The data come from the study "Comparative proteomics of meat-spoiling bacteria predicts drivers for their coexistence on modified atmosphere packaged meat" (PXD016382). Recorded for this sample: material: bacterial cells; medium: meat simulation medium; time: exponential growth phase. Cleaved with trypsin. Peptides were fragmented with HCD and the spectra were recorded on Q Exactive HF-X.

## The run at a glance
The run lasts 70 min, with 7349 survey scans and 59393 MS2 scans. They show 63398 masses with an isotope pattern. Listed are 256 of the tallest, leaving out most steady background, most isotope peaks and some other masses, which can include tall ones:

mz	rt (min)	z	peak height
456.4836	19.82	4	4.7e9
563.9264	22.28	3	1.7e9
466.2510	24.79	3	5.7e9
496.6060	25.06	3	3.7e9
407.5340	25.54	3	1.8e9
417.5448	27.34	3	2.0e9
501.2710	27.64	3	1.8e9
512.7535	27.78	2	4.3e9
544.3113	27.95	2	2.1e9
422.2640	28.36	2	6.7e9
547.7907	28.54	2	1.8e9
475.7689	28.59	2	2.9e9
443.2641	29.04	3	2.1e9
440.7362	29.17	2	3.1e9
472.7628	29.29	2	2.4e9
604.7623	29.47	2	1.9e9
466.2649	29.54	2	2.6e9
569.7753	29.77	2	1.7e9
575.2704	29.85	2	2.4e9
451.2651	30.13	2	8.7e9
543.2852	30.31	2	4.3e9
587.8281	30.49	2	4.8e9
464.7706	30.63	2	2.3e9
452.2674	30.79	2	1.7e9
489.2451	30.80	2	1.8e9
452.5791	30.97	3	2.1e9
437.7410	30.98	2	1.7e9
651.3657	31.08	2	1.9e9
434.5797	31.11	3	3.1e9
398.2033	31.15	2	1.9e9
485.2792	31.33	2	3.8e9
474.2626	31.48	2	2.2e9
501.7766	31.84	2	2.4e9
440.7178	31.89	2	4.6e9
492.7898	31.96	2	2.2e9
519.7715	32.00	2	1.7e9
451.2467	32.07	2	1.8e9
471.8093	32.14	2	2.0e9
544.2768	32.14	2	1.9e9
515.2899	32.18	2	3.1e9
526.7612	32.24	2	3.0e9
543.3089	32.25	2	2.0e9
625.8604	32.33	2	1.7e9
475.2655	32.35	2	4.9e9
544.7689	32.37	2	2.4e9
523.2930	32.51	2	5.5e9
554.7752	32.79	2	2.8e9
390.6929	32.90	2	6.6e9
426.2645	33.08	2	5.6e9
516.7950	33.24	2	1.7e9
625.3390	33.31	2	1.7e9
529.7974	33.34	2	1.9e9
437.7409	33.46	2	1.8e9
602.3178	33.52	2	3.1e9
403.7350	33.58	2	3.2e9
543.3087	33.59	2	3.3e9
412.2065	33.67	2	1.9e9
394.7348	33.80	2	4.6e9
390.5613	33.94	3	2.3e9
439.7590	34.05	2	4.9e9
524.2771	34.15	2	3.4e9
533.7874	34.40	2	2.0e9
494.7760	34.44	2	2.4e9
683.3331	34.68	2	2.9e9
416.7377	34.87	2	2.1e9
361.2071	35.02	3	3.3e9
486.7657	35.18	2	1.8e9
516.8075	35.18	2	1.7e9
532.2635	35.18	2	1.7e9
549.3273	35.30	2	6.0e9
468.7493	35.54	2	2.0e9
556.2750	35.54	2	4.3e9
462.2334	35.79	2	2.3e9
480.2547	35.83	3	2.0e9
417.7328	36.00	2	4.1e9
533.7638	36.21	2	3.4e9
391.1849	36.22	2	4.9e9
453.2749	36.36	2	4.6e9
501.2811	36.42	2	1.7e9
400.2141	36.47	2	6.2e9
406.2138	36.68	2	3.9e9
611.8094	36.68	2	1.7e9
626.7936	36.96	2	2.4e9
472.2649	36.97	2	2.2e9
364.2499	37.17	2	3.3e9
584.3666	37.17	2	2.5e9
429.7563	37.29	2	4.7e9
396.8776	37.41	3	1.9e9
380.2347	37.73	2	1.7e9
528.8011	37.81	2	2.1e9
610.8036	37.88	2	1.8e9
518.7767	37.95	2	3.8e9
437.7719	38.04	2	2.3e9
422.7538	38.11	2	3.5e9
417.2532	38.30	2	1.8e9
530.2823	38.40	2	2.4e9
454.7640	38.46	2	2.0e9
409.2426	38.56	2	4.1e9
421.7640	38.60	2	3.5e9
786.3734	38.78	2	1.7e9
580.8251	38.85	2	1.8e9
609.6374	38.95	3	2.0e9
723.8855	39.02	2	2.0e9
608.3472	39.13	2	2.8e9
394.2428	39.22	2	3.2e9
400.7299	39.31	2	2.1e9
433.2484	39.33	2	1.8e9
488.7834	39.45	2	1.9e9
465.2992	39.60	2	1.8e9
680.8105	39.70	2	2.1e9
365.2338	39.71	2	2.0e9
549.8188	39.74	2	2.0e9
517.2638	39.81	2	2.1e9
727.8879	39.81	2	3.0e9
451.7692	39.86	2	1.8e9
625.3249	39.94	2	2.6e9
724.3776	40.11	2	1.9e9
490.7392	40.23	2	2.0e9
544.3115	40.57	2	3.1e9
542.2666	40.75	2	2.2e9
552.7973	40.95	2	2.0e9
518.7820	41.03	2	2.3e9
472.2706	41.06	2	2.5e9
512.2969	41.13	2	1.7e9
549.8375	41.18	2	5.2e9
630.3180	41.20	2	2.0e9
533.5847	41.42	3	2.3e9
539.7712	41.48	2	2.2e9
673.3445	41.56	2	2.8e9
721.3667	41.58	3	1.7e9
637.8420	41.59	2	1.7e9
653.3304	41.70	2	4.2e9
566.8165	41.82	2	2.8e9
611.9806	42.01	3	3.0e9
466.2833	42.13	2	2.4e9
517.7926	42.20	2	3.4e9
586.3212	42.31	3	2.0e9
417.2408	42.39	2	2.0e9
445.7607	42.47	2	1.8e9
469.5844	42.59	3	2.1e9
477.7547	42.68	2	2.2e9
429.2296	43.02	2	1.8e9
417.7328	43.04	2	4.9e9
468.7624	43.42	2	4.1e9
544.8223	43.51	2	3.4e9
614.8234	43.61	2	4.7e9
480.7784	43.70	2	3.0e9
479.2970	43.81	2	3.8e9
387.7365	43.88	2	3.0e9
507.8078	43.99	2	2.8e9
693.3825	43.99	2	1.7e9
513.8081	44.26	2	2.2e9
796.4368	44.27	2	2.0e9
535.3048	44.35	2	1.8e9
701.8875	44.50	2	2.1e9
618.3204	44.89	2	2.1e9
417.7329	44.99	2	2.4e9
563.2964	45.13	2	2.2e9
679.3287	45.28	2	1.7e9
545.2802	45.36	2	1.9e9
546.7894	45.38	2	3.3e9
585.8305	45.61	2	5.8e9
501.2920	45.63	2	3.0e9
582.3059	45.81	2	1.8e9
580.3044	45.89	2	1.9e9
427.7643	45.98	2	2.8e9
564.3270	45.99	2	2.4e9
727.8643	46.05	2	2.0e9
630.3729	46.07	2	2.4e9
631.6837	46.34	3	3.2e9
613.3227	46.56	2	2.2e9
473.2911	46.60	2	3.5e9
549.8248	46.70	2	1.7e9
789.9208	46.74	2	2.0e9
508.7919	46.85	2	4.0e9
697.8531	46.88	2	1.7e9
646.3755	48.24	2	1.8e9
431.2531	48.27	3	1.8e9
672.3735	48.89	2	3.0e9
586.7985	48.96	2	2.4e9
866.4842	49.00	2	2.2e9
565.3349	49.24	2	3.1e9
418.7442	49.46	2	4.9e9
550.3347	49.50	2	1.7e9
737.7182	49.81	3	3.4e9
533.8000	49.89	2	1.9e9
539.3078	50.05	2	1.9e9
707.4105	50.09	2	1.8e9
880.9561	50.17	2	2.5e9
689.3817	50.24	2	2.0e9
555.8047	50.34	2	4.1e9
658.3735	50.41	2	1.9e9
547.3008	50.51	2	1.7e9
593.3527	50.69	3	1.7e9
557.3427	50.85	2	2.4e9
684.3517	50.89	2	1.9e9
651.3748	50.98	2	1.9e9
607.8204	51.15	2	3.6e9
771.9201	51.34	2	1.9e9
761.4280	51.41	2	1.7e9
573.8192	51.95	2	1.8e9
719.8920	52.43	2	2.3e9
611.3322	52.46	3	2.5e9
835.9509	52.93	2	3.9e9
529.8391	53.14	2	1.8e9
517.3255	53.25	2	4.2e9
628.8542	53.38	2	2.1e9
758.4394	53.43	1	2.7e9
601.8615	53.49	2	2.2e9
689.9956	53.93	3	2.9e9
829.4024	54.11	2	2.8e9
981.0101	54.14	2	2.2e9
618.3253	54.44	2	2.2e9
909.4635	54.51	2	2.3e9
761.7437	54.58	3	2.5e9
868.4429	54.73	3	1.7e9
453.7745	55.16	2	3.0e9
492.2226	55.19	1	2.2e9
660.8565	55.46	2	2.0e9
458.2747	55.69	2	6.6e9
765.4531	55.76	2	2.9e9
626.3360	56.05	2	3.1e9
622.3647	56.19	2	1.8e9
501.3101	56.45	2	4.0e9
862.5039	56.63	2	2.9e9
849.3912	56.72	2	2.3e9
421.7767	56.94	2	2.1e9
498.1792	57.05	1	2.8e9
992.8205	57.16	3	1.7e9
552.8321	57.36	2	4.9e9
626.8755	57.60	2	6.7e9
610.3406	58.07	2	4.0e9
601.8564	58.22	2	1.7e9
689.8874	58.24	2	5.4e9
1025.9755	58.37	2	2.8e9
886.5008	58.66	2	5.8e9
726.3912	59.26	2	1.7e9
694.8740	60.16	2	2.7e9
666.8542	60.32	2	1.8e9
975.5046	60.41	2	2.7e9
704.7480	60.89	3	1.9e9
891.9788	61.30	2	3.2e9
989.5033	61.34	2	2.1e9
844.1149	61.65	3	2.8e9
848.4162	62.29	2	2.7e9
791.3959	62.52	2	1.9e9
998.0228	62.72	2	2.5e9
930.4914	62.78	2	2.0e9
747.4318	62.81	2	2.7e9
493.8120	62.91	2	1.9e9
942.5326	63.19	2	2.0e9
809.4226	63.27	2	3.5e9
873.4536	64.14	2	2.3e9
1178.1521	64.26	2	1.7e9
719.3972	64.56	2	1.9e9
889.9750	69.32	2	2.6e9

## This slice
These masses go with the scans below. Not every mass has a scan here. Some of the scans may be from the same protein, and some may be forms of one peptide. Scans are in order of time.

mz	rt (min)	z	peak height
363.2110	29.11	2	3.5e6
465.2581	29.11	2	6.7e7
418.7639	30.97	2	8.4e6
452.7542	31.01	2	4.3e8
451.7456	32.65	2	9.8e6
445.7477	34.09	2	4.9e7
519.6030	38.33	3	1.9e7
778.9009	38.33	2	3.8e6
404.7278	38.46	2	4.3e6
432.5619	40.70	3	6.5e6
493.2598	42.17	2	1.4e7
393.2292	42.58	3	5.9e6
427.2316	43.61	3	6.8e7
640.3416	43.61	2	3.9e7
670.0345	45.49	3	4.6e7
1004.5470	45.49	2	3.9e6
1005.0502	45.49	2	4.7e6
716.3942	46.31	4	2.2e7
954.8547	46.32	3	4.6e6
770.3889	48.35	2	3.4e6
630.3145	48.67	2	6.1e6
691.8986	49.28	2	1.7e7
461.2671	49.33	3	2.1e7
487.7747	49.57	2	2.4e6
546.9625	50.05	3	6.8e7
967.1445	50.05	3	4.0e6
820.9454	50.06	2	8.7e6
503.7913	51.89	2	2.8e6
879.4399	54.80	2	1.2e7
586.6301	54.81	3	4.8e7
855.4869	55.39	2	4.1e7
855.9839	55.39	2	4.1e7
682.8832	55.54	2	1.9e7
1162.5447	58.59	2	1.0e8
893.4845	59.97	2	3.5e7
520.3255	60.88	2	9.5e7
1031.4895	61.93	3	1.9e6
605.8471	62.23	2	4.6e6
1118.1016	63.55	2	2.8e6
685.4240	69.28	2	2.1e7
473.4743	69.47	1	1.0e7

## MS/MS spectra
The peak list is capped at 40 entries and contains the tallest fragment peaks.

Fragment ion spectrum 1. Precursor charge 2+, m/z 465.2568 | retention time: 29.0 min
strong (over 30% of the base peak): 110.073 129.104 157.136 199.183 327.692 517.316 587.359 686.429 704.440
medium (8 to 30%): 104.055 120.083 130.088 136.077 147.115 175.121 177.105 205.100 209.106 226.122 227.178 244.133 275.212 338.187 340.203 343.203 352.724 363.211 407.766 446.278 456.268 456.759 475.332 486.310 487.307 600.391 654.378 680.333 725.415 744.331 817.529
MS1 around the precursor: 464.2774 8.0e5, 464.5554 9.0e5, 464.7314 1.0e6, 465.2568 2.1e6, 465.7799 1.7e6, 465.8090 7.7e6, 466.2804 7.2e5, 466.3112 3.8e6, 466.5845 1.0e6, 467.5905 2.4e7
Annotation:
mz,ion
175.12,y1 +R
446.28,y4 +SAL
517.32,y5 +A
654.38,y6 +H
327.69,y6++
725.42,y7 +A
363.21,y7++
205.10,b2 +GF
177.11,a2
343.20,internal ASAL
110.07,immonium H
120.08,immonium F
Shortlist:
  GFAHASALR: 99%

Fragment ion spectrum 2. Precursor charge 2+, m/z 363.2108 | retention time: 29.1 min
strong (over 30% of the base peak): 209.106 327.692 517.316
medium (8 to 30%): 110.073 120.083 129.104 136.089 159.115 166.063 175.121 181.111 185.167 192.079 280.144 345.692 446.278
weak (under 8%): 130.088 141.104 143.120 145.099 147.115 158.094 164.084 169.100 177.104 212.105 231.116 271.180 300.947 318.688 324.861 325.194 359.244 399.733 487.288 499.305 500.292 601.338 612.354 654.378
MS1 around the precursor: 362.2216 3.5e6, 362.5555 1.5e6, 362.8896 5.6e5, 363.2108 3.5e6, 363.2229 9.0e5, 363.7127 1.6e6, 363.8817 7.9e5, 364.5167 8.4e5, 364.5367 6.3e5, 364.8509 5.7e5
Compared with scan 1, the neutral mass is about 204.09 Da lighter. The two peak together, so the shorter may have broken off the longer in the ion source. The peaks in common include scan 1's y1, y4, y5, y6 and y6++.
Annotation:
mz,ion
175.12,y1 +R
359.24,y3 +AL
446.28,y4 +S
517.32,y5 +A
654.38,y6 +H
327.69,y6++
209.11,b2 +AH
280.14,b3 +A
158.09,y1-NH3
271.18,y2-NH3
499.31,y5-H2O
500.29,y5-NH3
318.69,y6-H2O++
181.11,a2
110.07,immonium H
Shortlist:
  AHASALR: 99%

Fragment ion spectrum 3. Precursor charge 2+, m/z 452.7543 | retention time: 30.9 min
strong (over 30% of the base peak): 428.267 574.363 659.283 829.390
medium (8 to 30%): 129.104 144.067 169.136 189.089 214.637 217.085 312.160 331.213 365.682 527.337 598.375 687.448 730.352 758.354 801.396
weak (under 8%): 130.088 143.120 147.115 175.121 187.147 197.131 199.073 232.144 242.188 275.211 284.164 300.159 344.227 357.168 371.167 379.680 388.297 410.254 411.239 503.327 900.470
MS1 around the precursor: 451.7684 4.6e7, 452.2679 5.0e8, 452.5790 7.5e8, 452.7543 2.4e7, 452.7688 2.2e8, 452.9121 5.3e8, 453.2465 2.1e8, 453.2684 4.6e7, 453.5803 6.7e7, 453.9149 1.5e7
Annotation: none
Shortlist: no reliable match

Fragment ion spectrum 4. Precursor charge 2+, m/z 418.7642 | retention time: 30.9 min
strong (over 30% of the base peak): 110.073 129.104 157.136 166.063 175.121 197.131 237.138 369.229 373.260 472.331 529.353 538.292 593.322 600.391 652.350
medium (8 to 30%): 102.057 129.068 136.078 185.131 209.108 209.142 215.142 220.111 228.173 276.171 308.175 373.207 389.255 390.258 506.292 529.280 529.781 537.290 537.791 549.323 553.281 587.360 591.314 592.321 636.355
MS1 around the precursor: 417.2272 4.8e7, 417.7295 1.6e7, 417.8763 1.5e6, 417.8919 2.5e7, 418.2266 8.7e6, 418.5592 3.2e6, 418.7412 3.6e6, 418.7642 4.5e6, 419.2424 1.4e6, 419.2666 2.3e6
Annotation:
mz,ion
175.12,y1 +R
472.33,y4 +LLA
529.35,y5 +G
600.39,y6 +A
369.23,y7++ +H
237.14,b2 +VH
308.18,b3 +A
209.14,a2
110.07,immonium H
Shortlist:
  VHAGLLAR: 98%

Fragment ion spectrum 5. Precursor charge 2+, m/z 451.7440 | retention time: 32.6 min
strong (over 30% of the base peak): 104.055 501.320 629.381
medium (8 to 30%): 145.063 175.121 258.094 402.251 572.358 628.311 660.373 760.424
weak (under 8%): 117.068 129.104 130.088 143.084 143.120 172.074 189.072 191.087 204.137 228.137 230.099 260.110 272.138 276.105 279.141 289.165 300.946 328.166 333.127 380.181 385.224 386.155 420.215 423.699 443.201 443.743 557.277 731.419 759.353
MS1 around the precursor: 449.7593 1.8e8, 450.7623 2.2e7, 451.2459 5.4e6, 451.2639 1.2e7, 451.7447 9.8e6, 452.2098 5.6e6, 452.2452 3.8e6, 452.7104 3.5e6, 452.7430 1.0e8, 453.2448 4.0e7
Annotation:
mz,ion
175.12,y1 +R
660.37,y6
731.42,y7 +A
172.07,b2 +NG
Shortlist:
  NGAGSDLIR: 90%

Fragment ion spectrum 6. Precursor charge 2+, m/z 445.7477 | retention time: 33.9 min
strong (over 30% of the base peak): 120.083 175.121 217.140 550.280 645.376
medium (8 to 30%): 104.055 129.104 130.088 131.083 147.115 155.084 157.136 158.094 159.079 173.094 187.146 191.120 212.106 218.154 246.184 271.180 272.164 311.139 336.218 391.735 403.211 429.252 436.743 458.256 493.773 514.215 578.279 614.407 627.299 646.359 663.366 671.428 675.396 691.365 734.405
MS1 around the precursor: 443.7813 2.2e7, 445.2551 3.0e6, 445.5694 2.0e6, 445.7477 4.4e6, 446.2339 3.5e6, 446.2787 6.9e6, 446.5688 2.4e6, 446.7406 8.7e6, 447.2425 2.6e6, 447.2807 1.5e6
Annotation:
mz,ion
147.12,y1 +K
246.18,y2 +V
675.40,y6
130.09,y1-NH3
514.22,b5-H2O
627.30,b6-H2O
436.74,p-H2O++
104.06,immonium M
Shortlist:
  QSGMQLVK: 90%

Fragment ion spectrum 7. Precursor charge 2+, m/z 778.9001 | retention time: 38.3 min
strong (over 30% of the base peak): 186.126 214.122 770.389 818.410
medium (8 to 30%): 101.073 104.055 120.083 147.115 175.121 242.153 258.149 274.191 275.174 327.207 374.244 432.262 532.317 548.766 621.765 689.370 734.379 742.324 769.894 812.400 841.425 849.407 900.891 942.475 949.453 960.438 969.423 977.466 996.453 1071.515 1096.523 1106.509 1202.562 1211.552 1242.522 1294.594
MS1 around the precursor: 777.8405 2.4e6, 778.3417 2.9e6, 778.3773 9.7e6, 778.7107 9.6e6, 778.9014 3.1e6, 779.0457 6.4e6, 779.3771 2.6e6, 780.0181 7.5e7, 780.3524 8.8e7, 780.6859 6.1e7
Annotation:
mz,ion
175.12,y1 +R
274.19,y2 +V
841.43,y7
942.48,y8 +T
1071.52,y9 +E
1202.56,y10 +M
242.15,b2 +QL
101.07,a1
769.89,p-H2O++
770.39,p-NH3++
104.06,immonium M
Shortlist:
  QLLMETHATEEVR: 98%
Probably co-isolated: NVLDGQNAVQSTEQDSNGTVQK/3 at m/z 778.05, with y1 147.12, b2 214.12, y2 275.17, b3 327.21, y3 374.24, y5 532.32, b8 812.40

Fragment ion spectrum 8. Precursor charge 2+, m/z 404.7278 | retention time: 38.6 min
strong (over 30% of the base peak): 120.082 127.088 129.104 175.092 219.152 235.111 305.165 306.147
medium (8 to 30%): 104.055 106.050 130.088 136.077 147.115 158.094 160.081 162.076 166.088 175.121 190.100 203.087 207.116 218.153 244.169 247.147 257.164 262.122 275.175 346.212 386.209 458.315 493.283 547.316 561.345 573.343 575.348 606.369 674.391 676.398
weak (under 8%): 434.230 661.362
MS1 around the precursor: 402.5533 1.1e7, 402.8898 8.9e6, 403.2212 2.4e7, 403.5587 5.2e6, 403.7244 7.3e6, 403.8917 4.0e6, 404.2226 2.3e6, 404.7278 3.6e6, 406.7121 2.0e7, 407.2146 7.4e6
Annotation:
mz,ion
147.12,y1 +K
275.18,y2 +Q
346.21,y3 +A
493.28,y4 +F
247.15,y4++
606.37,y5 +I
203.09,b2 +AM
129.10,y1-H2O
130.09,y1-NH3
257.16,y2-H2O
175.09,a2
104.06,immonium M
120.08,immonium F
Shortlist:
  AMIFAQK: 99%

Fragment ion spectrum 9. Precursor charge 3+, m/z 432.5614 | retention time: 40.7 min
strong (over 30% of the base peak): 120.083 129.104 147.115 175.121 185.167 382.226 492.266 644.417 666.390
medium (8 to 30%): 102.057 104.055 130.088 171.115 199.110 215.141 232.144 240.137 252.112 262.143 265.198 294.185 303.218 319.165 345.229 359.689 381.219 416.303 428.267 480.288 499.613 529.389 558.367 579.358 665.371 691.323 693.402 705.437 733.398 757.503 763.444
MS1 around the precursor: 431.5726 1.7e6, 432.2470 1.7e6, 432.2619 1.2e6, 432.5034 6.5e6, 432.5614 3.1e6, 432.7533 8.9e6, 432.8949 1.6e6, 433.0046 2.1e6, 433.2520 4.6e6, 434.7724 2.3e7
Annotation:
mz,ion
175.12,y1 +R
232.14,y2 +G
345.23,y3 +I
492.27,y4 +M[+15.9949]
252.11,b2 +NH
691.32,b7
428.27,y4-CH4SO
104.06,immonium M
Shortlist:
  NHPGIDGIM[+15.9949]IGR: 99%

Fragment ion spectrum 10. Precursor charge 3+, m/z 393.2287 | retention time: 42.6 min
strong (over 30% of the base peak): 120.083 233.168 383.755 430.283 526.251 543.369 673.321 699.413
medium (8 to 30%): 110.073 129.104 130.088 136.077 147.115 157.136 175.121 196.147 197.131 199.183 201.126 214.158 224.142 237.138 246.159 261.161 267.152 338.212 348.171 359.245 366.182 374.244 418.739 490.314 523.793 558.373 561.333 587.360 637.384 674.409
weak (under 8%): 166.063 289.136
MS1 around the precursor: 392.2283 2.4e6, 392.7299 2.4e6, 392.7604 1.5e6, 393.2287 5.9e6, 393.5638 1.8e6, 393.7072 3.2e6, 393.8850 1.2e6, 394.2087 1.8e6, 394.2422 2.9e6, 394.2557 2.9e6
Annotation:
mz,ion
147.12,y1 +K
261.16,y3 +GG
374.24,y4 +I
699.41,y7 +PLD
418.74,y8++ +H
129.10,y1-H2O
130.09,y1-NH3
523.79,y10-H2O++
110.07,immonium H
Shortlist:
  IEVHPLDIGGK: 90%

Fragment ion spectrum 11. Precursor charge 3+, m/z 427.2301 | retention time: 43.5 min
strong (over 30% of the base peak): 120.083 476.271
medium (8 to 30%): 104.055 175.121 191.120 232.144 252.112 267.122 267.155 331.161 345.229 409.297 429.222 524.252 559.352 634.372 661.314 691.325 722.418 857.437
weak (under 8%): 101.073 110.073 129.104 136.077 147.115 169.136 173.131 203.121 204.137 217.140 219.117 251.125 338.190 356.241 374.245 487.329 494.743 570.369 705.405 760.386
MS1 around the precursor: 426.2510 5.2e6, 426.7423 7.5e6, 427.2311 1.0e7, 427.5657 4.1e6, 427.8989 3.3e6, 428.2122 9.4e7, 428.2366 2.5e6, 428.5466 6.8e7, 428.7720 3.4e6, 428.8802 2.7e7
Relative to scan 9, this peptide measures about 15.99 Da lighter. Shared peaks include that scan's b2, b7, y1, y2 and y3. Moved by the same mass: scan 9's y4 to 476.27.
Annotation:
mz,ion
175.12,y1 +R
232.14,y2 +G
345.23,y3 +I
476.27,y4 +M
252.11,b2 +NH
691.33,b7
104.06,immonium M
110.07,immonium H
Shortlist:
  NHPGIDGIMIGR: 99%
Probably co-isolated: FFMPVHGEYR/3 at m/z 428.21, with y4 524.25, y5 661.31, y6 760.39, y7 857.44

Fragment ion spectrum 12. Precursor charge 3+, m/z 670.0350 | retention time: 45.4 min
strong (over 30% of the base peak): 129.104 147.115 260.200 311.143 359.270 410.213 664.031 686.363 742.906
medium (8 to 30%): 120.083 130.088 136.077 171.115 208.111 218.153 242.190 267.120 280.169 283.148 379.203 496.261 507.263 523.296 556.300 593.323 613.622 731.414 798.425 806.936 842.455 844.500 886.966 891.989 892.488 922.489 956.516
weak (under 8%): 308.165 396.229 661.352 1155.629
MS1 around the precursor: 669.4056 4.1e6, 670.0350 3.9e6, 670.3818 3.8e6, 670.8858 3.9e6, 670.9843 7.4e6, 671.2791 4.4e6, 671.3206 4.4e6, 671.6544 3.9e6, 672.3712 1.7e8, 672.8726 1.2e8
Annotation:
mz,ion
147.12,y1 +K
218.15,y2 +A
593.32,y12++
686.36,y13++ +W
742.91,y14++ +I
806.94,y15++ +Q
842.46,y16++ +A
891.99,y17++ +V
396.23,b4
129.10,y1-H2O
130.09,y1-NH3
556.30,y11-NH3++
798.43,y15-NH3++
208.11,b2-H2O
308.17,b3-NH3
379.20,b4-NH3
507.26,b5-NH3
886.97,b17-H2O++
922.49,b18-H2O++
664.03,p-H2O+++
171.12,internal VA
892.49,y17++ isotope
Shortlist:
  QPVAQIWGSRPEEIAGAAK: 90%

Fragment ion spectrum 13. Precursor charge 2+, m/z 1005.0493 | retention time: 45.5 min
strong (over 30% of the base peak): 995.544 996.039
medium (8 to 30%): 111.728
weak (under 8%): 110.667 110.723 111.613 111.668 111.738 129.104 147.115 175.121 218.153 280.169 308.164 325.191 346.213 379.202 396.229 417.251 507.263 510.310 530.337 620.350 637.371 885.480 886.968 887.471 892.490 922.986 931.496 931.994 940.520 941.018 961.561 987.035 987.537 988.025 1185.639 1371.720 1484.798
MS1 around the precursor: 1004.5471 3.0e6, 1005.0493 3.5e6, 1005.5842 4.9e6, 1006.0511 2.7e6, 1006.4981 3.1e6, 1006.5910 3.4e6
Annotation:
mz,ion
147.12,y1 +K
218.15,y2 +A
346.21,y4 +GA
417.25,y5 +A
530.34,y6 +I
885.48,y9 +PEE
1185.64,y12 +GSR
1371.72,y13 +W
1484.80,y14 +I
940.52,y18++
325.19,b3 +QPV
396.23,b4 +A
637.37,b6 +QI
931.50,b18++
129.10,y1-H2O
308.16,b3-NH3
379.20,b4-NH3
507.26,b5-NH3
620.35,b6-NH3
886.97,b17-H2O++
922.99,b18-NH3++
995.54,p-H2O++
996.04,p-NH3++
887.47,b17-H2O++ isotope
931.99,b18++ isotope
941.02,y18++ isotope
Shortlist:
  QPVAQIWGSRPEEIAGAAK with an M+1 precursor: 99%

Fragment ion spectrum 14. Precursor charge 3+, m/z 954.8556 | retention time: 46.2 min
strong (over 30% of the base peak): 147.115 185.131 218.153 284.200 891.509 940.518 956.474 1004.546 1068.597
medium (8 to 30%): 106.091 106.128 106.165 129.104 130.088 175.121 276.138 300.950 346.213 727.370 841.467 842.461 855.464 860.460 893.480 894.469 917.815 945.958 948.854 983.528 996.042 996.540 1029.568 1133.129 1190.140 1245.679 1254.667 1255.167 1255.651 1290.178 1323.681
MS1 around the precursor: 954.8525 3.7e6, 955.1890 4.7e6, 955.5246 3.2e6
Against scan 12, this peptide measures about 854.46 Da heavier. Shared peaks include that scan's y1, y2 and y16++.
Annotation:
mz,ion
147.12,y1 +K
218.15,y2 +A
346.21,y4 +GA
842.46,y16++
940.52,y18++ +PV
1004.55,y19++ +Q
1068.60,y20++ +K
1190.14,y22++ +NE
1254.67,y23++ +E
1290.18,y24++ +A
860.46,y24+++
893.48,y25+++ +V
185.13,b2 +LA
284.20,b3 +V
727.37,b7
855.46,b8 +K
983.53,b9 +Q
129.10,y1-H2O
130.09,y1-NH3
996.04,y19-NH3++
948.85,p-H2O+++
996.54,y19-NH3++ isotope
1255.17,y23++ isotope
Shortlist:
  LAVAENEKQPVAQIWGSRPEEIAGAAK: 90%

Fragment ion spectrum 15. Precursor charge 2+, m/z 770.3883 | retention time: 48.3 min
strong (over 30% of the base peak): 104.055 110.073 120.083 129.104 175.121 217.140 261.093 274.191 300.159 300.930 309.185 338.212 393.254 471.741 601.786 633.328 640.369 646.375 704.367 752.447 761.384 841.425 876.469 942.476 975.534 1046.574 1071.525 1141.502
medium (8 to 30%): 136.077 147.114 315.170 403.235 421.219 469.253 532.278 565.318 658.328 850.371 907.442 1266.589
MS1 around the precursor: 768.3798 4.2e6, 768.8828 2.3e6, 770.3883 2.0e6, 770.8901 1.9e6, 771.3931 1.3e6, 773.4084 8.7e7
Compared with scan 7, this peptide measures about 17.02 Da lighter. The peaks in common include that scan's y1, y2, y7, y8 and y9.
Annotation:
mz,ion
175.12,y1 +R
274.19,y2 +V
403.24,y3 +E
532.28,y4 +E
633.33,y5 +T
704.37,y6 +A
841.43,y7 +H
421.22,y7++
942.48,y8 +T
471.74,y8++
1071.53,y9 +E
601.79,y10++ +M
658.33,y11++ +L
338.21,b3 +[-17.0265]-QLL
469.25,b4 +M
907.44,b8
1266.59,b11 +TEE
761.38,p-H2O++
261.09,internal ME
104.06,immonium M
110.07,immonium H
Shortlist:
  [-17.0265]-QLLMETHATEEVR: 99%

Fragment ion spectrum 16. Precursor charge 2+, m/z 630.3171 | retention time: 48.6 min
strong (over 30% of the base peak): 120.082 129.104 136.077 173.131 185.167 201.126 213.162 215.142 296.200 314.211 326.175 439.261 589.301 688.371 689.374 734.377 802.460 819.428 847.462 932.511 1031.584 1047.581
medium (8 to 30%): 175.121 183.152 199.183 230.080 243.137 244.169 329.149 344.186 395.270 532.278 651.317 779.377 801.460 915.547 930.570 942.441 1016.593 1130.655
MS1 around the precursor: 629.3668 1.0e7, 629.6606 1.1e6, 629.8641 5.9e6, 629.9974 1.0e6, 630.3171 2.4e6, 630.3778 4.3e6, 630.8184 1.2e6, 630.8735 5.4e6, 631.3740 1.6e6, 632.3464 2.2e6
Annotation:
mz,ion
175.12,y1 +R
651.32,y5
779.38,y6 +Q
942.44,y7 +Y
120.08,immonium F
136.08,immonium Y
Shortlist:
  LGFYQAEEFR: 90%

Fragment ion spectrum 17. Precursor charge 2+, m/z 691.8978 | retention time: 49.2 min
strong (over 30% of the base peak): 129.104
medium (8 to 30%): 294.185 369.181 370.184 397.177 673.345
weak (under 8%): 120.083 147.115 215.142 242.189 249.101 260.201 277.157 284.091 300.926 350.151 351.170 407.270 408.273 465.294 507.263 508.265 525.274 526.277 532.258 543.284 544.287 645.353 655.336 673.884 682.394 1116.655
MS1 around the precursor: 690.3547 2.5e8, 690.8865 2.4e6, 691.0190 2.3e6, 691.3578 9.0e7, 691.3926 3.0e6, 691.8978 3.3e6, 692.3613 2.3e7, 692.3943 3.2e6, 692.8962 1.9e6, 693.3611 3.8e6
Annotation:
mz,ion
147.12,y1 +K
260.20,y2 +L
1116.66,y10
129.10,y1-H2O
249.10,b2-NH3
350.15,b3-NH3
682.39,p-H2O++
Shortlist:
  QHTLEESIALLK with an M+1 precursor: 75%

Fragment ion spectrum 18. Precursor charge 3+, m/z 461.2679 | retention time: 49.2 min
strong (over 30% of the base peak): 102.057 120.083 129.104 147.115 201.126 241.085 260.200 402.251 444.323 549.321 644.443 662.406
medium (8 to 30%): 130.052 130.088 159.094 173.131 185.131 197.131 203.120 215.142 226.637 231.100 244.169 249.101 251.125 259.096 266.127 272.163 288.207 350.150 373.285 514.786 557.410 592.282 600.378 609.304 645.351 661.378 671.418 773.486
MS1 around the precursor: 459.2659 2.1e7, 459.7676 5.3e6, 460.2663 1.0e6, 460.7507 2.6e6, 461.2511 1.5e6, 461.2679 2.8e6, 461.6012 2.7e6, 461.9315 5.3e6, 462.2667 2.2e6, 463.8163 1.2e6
Annotation:
mz,ion
147.12,y1 +K
260.20,y2 +L
373.29,y3 +L
444.32,y4 +A
557.41,y5 +I
644.44,y6 +S
773.49,y7 +E
266.13,b2 +QH
609.30,b5 +TLE
129.10,y1-H2O
130.09,y1-NH3
249.10,b2-NH3
350.15,b3-NH3
592.28,b5-NH3
272.16,internal SIA
102.06,immonium E
Shortlist:
  QHTLEESIALLK: 99%

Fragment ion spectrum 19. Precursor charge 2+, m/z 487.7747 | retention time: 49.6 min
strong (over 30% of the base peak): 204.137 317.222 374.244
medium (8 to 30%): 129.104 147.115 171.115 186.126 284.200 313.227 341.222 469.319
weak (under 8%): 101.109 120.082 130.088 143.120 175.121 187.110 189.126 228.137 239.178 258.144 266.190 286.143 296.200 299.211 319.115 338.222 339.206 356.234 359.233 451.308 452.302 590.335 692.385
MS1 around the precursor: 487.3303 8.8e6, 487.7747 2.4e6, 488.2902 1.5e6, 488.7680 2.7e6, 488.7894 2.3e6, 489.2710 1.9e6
Annotation:
mz,ion
147.12,y1 +K
590.34,y5
286.14,b3 +N[+0.9840]GL
129.10,y1-H2O
130.09,y1-NH3
258.14,a3
101.11,immonium K
120.08,immonium F
Shortlist:
  N[+0.9840]GLVPFAQK: 35%

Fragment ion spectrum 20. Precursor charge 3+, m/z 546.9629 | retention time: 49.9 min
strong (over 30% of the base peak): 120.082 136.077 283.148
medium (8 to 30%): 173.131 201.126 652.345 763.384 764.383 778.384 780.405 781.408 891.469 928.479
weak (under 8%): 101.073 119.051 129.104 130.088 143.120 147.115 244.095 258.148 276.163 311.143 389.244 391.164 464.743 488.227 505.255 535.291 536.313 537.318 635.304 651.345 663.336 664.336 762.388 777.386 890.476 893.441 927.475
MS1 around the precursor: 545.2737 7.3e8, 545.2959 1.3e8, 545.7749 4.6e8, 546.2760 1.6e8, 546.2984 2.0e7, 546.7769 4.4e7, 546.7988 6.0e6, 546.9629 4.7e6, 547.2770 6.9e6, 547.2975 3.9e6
Annotation:
mz,ion
147.12,y1 +K
129.10,y1-H2O
130.09,y1-NH3
652.35,y11-H2O++
143.12,a2
391.16,internal FEN
120.08,immonium F
136.08,immonium Y
Shortlist:
  GIFENPYAFEVKPK: 60%

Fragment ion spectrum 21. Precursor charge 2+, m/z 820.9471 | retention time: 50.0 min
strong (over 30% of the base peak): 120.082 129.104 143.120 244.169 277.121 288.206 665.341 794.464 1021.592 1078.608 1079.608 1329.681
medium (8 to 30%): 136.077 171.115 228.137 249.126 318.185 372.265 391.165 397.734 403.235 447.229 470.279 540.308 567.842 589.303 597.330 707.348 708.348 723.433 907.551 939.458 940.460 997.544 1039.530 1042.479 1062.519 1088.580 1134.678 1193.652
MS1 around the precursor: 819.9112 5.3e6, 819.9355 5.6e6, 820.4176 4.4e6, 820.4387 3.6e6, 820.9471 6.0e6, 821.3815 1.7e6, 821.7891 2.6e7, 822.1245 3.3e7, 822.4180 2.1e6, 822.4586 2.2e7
Annotation:
mz,ion
244.17,y2 +PK
372.27,y3 +K
1078.61,y9
171.12,b2 +GI
318.19,b3 +F
447.23,b4 +E
129.10,y1-H2O
143.12,a2
391.17,internal FEN
707.35,internal PYAFEV
120.08,immonium F
136.08,immonium Y
708.35,internal PYAFEV isotope
1079.61,y9 isotope
Shortlist:
  GIFENPYAFEVKPK with an M+2 precursor: 75%
  GIFEN[+0.9840]PYAFEVKPK with an M+1 precursor: 10%

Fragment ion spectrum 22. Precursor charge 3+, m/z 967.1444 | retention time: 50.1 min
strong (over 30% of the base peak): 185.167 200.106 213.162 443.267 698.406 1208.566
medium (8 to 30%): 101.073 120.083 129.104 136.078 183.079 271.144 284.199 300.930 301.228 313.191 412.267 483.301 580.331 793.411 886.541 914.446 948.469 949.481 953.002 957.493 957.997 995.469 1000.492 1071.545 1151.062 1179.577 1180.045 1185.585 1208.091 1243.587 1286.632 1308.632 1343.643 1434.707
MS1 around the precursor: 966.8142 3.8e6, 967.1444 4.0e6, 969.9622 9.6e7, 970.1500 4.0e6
Annotation:
mz,ion
443.27,y4
580.33,y5 +H
1000.49,y9
1185.59,y11 +NA
1286.63,y12 +T
995.47,y17++
1243.59,y23++
213.16,b2 +VI
284.20,b3 +A
483.30,b5 +QA
129.10,y1-H2O
185.17,a2
200.11,internal AQ
271.14,internal AQA
313.19,internal IAQ
101.07,immonium Q
120.08,immonium F
136.08,immonium Y
Shortlist:
  VIAQAGGPDVYYTEFTNASSM[+15.9949]VHPQAK with an M+2 precursor: 90%

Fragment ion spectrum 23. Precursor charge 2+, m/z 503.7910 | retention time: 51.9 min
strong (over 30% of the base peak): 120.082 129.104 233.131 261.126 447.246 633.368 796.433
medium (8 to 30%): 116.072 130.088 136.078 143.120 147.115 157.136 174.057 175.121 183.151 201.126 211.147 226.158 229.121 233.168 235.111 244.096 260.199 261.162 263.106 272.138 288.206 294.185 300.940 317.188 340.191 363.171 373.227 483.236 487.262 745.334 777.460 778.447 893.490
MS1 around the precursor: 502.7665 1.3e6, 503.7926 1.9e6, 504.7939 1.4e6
Annotation:
mz,ion
147.12,y1 +K
294.19,y2 +F
633.37,y5 +PIE
317.19,y5++
796.43,y6 +Y
893.49,y7 +P
447.25,y7++
211.15,b2 +LP
129.10,y1-H2O
130.09,y1-NH3
183.15,a2
233.13,internal PY-CO
261.13,internal PY
340.19,internal PIE
487.26,internal PIEF
120.08,immonium F
136.08,immonium Y
Shortlist:
  LPYPIEFK: 99%

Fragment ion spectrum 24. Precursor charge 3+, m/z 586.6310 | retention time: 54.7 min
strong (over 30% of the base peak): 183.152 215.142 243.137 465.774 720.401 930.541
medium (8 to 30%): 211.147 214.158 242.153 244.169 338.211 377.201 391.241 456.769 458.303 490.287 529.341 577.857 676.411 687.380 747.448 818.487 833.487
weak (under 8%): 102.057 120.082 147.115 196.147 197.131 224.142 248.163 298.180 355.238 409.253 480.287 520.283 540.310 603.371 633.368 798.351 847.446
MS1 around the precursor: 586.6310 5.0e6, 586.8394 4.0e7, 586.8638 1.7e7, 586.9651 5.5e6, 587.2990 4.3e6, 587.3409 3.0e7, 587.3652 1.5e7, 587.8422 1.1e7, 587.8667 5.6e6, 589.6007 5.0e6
Annotation:
mz,ion
377.20,y3 +AMR
490.29,y4 +L
603.37,y5 +I
847.45,y7 +DE
798.35,b7
102.06,immonium E
Shortlist:
  APAHEEYIDEILAMR: 90%
Probably co-isolated: IEPLSIEFPK/2 at m/z 586.84, with y1 147.12, b2 243.14, y2 244.17, y3 391.24, y4 520.28, b5 540.31, y5 633.37, y6 720.40, y7 833.49, y8 930.54

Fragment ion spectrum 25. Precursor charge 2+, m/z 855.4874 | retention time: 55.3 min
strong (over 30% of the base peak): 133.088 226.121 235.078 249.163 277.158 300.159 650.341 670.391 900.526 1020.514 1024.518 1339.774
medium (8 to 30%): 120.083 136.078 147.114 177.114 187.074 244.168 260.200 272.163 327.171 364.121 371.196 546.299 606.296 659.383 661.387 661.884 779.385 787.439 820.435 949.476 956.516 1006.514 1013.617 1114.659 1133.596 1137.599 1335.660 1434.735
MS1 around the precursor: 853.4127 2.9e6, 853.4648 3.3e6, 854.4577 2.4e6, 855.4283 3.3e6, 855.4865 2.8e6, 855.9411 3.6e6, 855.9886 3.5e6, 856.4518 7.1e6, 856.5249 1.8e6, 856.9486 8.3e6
Annotation:
mz,ion
147.11,y1 +K
260.20,y2 +I
546.30,y5 +NGD
659.38,y6 +I
787.44,y7 +Q
900.53,y8 +I
1013.62,y9 +L
1114.66,y10 +T
1339.77,y12 +PQ
670.39,y12++
187.07,b2 +DA
300.16,b3 +I
371.20,b4 +A
661.39,y12-H2O++
661.88,y12-NH3++
272.16,a3
226.12,internal PQ
327.17,internal PQT
Shortlist:
  DAIAPQTLIQINGDIK: 99%
Probably co-isolated: M[+15.9949]SELNLNIEPMQFK/2 at m/z 855.43, with b2 235.08, b3 364.12, y5 650.34, y6 779.39, y8 1006.51

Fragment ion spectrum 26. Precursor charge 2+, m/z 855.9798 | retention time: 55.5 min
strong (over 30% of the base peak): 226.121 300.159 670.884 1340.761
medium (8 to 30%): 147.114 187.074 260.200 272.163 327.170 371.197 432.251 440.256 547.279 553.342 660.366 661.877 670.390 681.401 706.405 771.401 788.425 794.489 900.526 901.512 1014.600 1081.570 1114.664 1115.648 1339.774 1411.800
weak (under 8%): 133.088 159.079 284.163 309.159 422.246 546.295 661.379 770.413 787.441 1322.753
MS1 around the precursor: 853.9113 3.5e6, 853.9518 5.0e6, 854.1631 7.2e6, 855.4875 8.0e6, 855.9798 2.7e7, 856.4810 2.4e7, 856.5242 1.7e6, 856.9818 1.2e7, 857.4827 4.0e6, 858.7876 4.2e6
Relative to scan 25, the neutral mass is about 0.98 Da heavier. Recurring here: scan 25's b2, b3, b4, y1 and y2. Moved by the same mass: scan 25's y5 to 547.28, y6 to 660.37, y7 to 788.43, y8 to 901.51, y9 to 1014.60.
Annotation:
mz,ion
147.11,y1 +K
260.20,y2 +I
432.25,y4 +GD
547.28,y5 +N[+0.9840]
660.37,y6 +I
788.43,y7 +Q
901.51,y8 +I
1014.60,y9 +L
1115.65,y10 +T
1340.76,y12 +PQ
670.88,y12++
1411.80,y13 +A
706.41,y13++
187.07,b2 +DA
300.16,b3 +I
371.20,b4 +A
770.41,y7-H2O
771.40,y7-NH3
1322.75,y12-H2O
661.88,y12-H2O++
159.08,a2
272.16,a3
226.12,internal PQ
309.16,internal PQT-H2O
327.17,internal PQT
440.26,internal PQTL
553.34,internal PQTLI
681.40,internal PQTLIQ
Shortlist:
  DAIAPQTLIQIN[+0.9840]GDIK: 98%

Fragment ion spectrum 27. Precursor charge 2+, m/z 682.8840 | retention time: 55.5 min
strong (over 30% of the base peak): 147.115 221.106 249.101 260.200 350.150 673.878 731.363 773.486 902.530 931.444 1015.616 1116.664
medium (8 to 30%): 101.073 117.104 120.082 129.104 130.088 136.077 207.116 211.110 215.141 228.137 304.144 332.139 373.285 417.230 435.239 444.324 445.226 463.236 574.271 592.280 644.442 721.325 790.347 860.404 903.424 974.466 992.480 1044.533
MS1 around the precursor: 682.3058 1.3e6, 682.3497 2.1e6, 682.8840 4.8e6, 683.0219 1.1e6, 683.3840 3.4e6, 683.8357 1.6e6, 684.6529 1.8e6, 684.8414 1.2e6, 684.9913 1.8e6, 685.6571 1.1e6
Compared with scan 18, the neutral mass is about 17.03 Da lighter. Shared peaks include that scan's y1, y2, y3, y4, y6 and y7. Shifted by that mass: scan 18's b2 to 249.10, b5 to 592.28.
Annotation:
mz,ion
147.12,y1 +K
260.20,y2 +L
373.29,y3 +L
444.32,y4 +A
644.44,y6 +SI
773.49,y7 +E
902.53,y8 +E
1015.62,y9 +L
1116.66,y10 +T
249.10,b2 +[-17.0265]-QH
350.15,b3 +T
463.24,b4 +L
592.28,b5 +E
721.33,b6 +E
992.48,b9 +SIA
129.10,y1-H2O
130.09,y1-NH3
332.14,b3-H2O
445.23,b4-H2O
574.27,b5-H2O
790.35,b7-H2O
903.42,b8-H2O
974.47,b9-H2O
221.11,a2
435.24,a4
673.88,p-H2O++
215.14,internal TL
101.07,immonium Q
Shortlist:
  [-17.0265]-QHTLEESIALLK: 99%

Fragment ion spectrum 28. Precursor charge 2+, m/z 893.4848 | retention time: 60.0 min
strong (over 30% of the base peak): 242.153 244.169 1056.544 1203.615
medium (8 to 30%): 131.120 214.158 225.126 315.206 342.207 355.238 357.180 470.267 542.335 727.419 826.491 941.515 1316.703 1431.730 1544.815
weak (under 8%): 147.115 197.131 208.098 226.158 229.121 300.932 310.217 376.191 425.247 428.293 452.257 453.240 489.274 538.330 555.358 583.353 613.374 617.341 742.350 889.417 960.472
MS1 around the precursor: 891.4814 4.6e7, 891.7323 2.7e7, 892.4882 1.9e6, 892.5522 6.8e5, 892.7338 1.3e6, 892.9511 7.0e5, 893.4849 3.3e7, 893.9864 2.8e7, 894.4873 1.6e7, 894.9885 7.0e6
Annotation:
mz,ion
147.12,y1 +K
244.17,y2 +P
315.21,y3 +A
428.29,y4 +I
542.34,y5 +N
613.37,y6 +A
727.42,y7 +N
826.49,y8 +V
941.52,y9 +D
1056.54,y10 +D
1203.62,y11 +F
1316.70,y12 +L
1431.73,y13 +D
1544.82,y14 +L
242.15,b2 +LQ
355.24,b3 +L
470.27,b4 +D
583.35,b5 +L
960.47,b8 +FDD
226.16,y2-H2O
225.13,b2-NH3
452.26,b4-H2O
453.24,b4-NH3
214.16,a2
555.36,a5
229.12,internal LD
342.21,internal LDL
357.18,internal QLD
376.19,internal DLF
489.27,internal LDLF
Shortlist:
  LQLDLFDDVNANIAPK: 99%

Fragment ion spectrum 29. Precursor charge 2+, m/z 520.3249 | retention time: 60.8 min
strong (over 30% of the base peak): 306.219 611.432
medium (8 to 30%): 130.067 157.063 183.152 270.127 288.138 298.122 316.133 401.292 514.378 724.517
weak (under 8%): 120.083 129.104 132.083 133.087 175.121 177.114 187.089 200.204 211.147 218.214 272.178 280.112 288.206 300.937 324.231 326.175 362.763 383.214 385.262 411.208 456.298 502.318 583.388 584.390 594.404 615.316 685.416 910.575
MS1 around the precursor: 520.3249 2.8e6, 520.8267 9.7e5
Annotation:
mz,ion
175.12,y1 +R
288.21,y2 +L
401.29,y3 +I
514.38,y4 +I
611.43,y5 +P
306.22,y5++
724.52,y6 +L
362.76,y6++
316.13,b2 +EW
594.40,y5-NH3
298.12,b2-H2O
411.21,b3-H2O
288.14,a2
183.15,internal LP-CO
211.15,internal LP
324.23,internal LPI
Shortlist:
  EWLPIILR: 99%

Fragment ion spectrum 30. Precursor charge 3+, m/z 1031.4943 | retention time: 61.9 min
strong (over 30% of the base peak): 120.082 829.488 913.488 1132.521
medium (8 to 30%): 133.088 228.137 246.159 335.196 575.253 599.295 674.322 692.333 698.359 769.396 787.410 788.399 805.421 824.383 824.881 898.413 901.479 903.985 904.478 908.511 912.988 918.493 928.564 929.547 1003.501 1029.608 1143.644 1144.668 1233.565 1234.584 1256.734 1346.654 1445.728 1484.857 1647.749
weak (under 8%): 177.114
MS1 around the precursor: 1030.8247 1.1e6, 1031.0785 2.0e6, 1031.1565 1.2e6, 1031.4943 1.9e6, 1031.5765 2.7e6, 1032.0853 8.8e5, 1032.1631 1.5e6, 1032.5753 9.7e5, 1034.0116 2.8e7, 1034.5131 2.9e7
Annotation:
mz,ion
698.36,y6
769.40,y7 +A
1003.50,y9 +AY
1647.75,y15
824.38,y15++
692.33,b7
805.42,b8 +L
575.25,b6-H2O
674.32,b7-H2O
787.41,b8-H2O
120.08,immonium F
824.88,y15++ isotope
Shortlist:
  TGFSEAVLASDAFFPMDDSVAYAADHDIK with an M+2 precursor: 60%

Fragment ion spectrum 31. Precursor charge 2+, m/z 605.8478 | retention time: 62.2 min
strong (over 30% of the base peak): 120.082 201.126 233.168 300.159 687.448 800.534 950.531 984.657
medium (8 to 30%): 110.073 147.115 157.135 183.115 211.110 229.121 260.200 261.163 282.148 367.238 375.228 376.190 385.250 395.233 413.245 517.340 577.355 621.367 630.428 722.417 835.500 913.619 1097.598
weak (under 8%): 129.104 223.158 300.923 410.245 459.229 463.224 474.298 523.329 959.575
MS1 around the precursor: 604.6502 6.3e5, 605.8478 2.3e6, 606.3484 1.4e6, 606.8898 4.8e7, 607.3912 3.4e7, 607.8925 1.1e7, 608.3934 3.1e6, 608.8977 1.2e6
Annotation:
mz,ion
147.12,y1 +K
260.20,y2 +I
375.23,y3 +D
474.30,y4 +V
621.37,y5 +F
722.42,y6 +T
835.50,y7 +L
950.53,y8 +D
1097.60,y9 +F
261.16,b2 +LF
376.19,b3 +D
129.10,y1-H2O
233.17,a2
463.22,internal TFVD
120.08,immonium F
Shortlist:
  LFDLTFVDIK: 99%

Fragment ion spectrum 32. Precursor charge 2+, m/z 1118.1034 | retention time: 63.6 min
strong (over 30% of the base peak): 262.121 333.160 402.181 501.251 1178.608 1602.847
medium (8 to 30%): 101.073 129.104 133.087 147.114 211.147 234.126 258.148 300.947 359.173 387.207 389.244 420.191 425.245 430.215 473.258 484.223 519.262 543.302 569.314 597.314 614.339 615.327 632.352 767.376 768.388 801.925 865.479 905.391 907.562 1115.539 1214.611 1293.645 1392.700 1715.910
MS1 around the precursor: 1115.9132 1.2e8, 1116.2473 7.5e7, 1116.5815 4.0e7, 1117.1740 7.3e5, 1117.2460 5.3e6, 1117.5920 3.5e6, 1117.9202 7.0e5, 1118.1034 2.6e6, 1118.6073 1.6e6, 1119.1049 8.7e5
Annotation:
mz,ion
147.11,y1 +K
389.24,y3 +IE
865.48,y7
1178.61,y10 +PTD
1293.65,y11 +D
1392.70,y12 +V
1602.85,y14 +PI
801.93,y14++
1715.91,y15 +L
262.12,b2 +NF
333.16,b3 +A
420.19,b4 +S
519.26,b5 +V
632.35,b6 +L
129.10,y1-H2O
258.15,y2-H2O
402.18,b4-H2O
501.25,b5-H2O
614.34,b6-H2O
615.33,b6-NH3
234.13,a2
211.15,internal LP
425.25,internal PIVD
Shortlist:
  NFASVLPIVDPTDYDVVIEK with an M+1 precursor: 99%

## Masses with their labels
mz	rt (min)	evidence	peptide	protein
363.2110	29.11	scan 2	AHASALR	tRNA-dihydrouridine synthase (A0ABM9V045)
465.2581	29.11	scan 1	GFAHASALR	tRNA-dihydrouridine synthase (A0ABM9V045)
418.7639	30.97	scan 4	VHAGLLAR	purH
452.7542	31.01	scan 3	unlabelled	-
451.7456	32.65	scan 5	NGAGSDLIR	tRNA-dihydrouridine synthase (A0ABM9V045)
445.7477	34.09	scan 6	QSGMQLVK	tRNA-dihydrouridine synthase (A0ABM9V045)
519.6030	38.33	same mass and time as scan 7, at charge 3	QLLMETHATEEVR	tRNA-dihydrouridine synthase (A0ABM9V045)
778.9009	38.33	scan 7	QLLMETHATEEVR	tRNA-dihydrouridine synthase (A0ABM9V045)
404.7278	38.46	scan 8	AMIFAQK	purH
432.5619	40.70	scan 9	NHPGIDGIM[+15.9949]IGR	tRNA-dihydrouridine synthase (A0ABM9V045)
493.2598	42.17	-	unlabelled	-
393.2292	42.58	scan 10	IEVHPLDIGGK	araA
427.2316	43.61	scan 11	NHPGIDGIMIGR	tRNA-dihydrouridine synthase (A0ABM9V045)
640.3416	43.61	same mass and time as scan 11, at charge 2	NHPGIDGIMIGR	tRNA-dihydrouridine synthase (A0ABM9V045)
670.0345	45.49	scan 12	QPVAQIWGSRPEEIAGAAK	tRNA-dihydrouridine synthase (A0ABM9V045)
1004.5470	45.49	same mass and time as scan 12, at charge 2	QPVAQIWGSRPEEIAGAAK	tRNA-dihydrouridine synthase (A0ABM9V045)
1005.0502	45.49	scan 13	QPVAQIWGSRPEEIAGAAK with an M+1 precursor	tRNA-dihydrouridine synthase (A0ABM9V045)
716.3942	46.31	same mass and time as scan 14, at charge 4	LAVAENEKQPVAQIWGSRPEEIAGAAK	tRNA-dihydrouridine synthase (A0ABM9V045)
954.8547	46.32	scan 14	LAVAENEKQPVAQIWGSRPEEIAGAAK	tRNA-dihydrouridine synthase (A0ABM9V045)
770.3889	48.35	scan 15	[-17.0265]-QLLMETHATEEVR	tRNA-dihydrouridine synthase (A0ABM9V045)
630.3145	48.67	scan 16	LGFYQAEEFR	tRNA-dihydrouridine synthase (A0ABM9V045)
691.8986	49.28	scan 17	QHTLEESIALLK with an M+1 precursor (uncertain)	tRNA-dihydrouridine synthase (A0ABM9V045), if the peptide is right
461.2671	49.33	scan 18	QHTLEESIALLK	tRNA-dihydrouridine synthase (A0ABM9V045)
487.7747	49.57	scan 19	N[+0.9840]GLVPFAQK (only a guess)	purH, if the peptide is right
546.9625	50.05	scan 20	GIFENPYAFEVKPK (uncertain)	tRNA-dihydrouridine synthase (A0ABM9V045), if the peptide is right
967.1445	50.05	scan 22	VIAQAGGPDVYYTEFTNASSM[+15.9949]VHPQAK with an M+2 precursor	tRNA-dihydrouridine synthase (A0ABM9V045)
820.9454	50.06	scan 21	GIFENPYAFEVKPK with an M+2 precursor (uncertain)	tRNA-dihydrouridine synthase (A0ABM9V045)
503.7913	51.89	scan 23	LPYPIEFK	araA
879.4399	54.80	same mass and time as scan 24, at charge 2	APAHEEYIDEILAMR	tRNA-dihydrouridine synthase (A0ABM9V045)
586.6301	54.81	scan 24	APAHEEYIDEILAMR	tRNA-dihydrouridine synthase (A0ABM9V045)
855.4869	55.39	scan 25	DAIAPQTLIQINGDIK	tRNA-dihydrouridine synthase (A0ABM9V045)
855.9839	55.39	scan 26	DAIAPQTLIQIN[+0.9840]GDIK	tRNA-dihydrouridine synthase (A0ABM9V045)
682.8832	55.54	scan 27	[-17.0265]-QHTLEESIALLK	tRNA-dihydrouridine synthase (A0ABM9V045)
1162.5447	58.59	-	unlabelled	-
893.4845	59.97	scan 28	LQLDLFDDVNANIAPK	tRNA-dihydrouridine synthase (A0ABM9V045)
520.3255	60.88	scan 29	EWLPIILR	tRNA-dihydrouridine synthase (A0ABM9V045)
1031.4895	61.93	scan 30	TGFSEAVLASDAFFPMDDSVAYAADHDIK with an M+2 precursor (uncertain)	purH, if the peptide is right
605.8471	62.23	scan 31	LFDLTFVDIK	araA
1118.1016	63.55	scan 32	NFASVLPIVDPTDYDVVIEK with an M+1 precursor	purH
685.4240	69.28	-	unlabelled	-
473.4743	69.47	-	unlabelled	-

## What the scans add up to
- Scans 1, 2, 5, 6, 7, 9, 11, 12, 13, 14, 15, 16, 18, 21, 22, 24, 25, 26, 27, 28 and 29: 16 peptides of tRNA-dihydrouridine synthase (C122C_1260, A0ABM9V045). These scans cover residues 47-73, 80-106, 130-138, 163-180, 199-229, 232-293 and 308-329 of its 375 residues. Scans 17 and 20 may belong here too.
- Scans 4, 8 and 32: 3 peptides of Bifunctional purine biosynthesis protein PurH (purH, A0ABM9UYG5). These scans cover residues 69-76, 136-155 and 396-402 of its 508 residues. Scans 19 and 30 may belong here too.
- Scans 10, 23 and 31: 3 peptides of L-arabinose isomerase (araA, A0A9Q3SVA4). These scans cover residues 44-51, 363-373 and 465-474 of its 474 residues.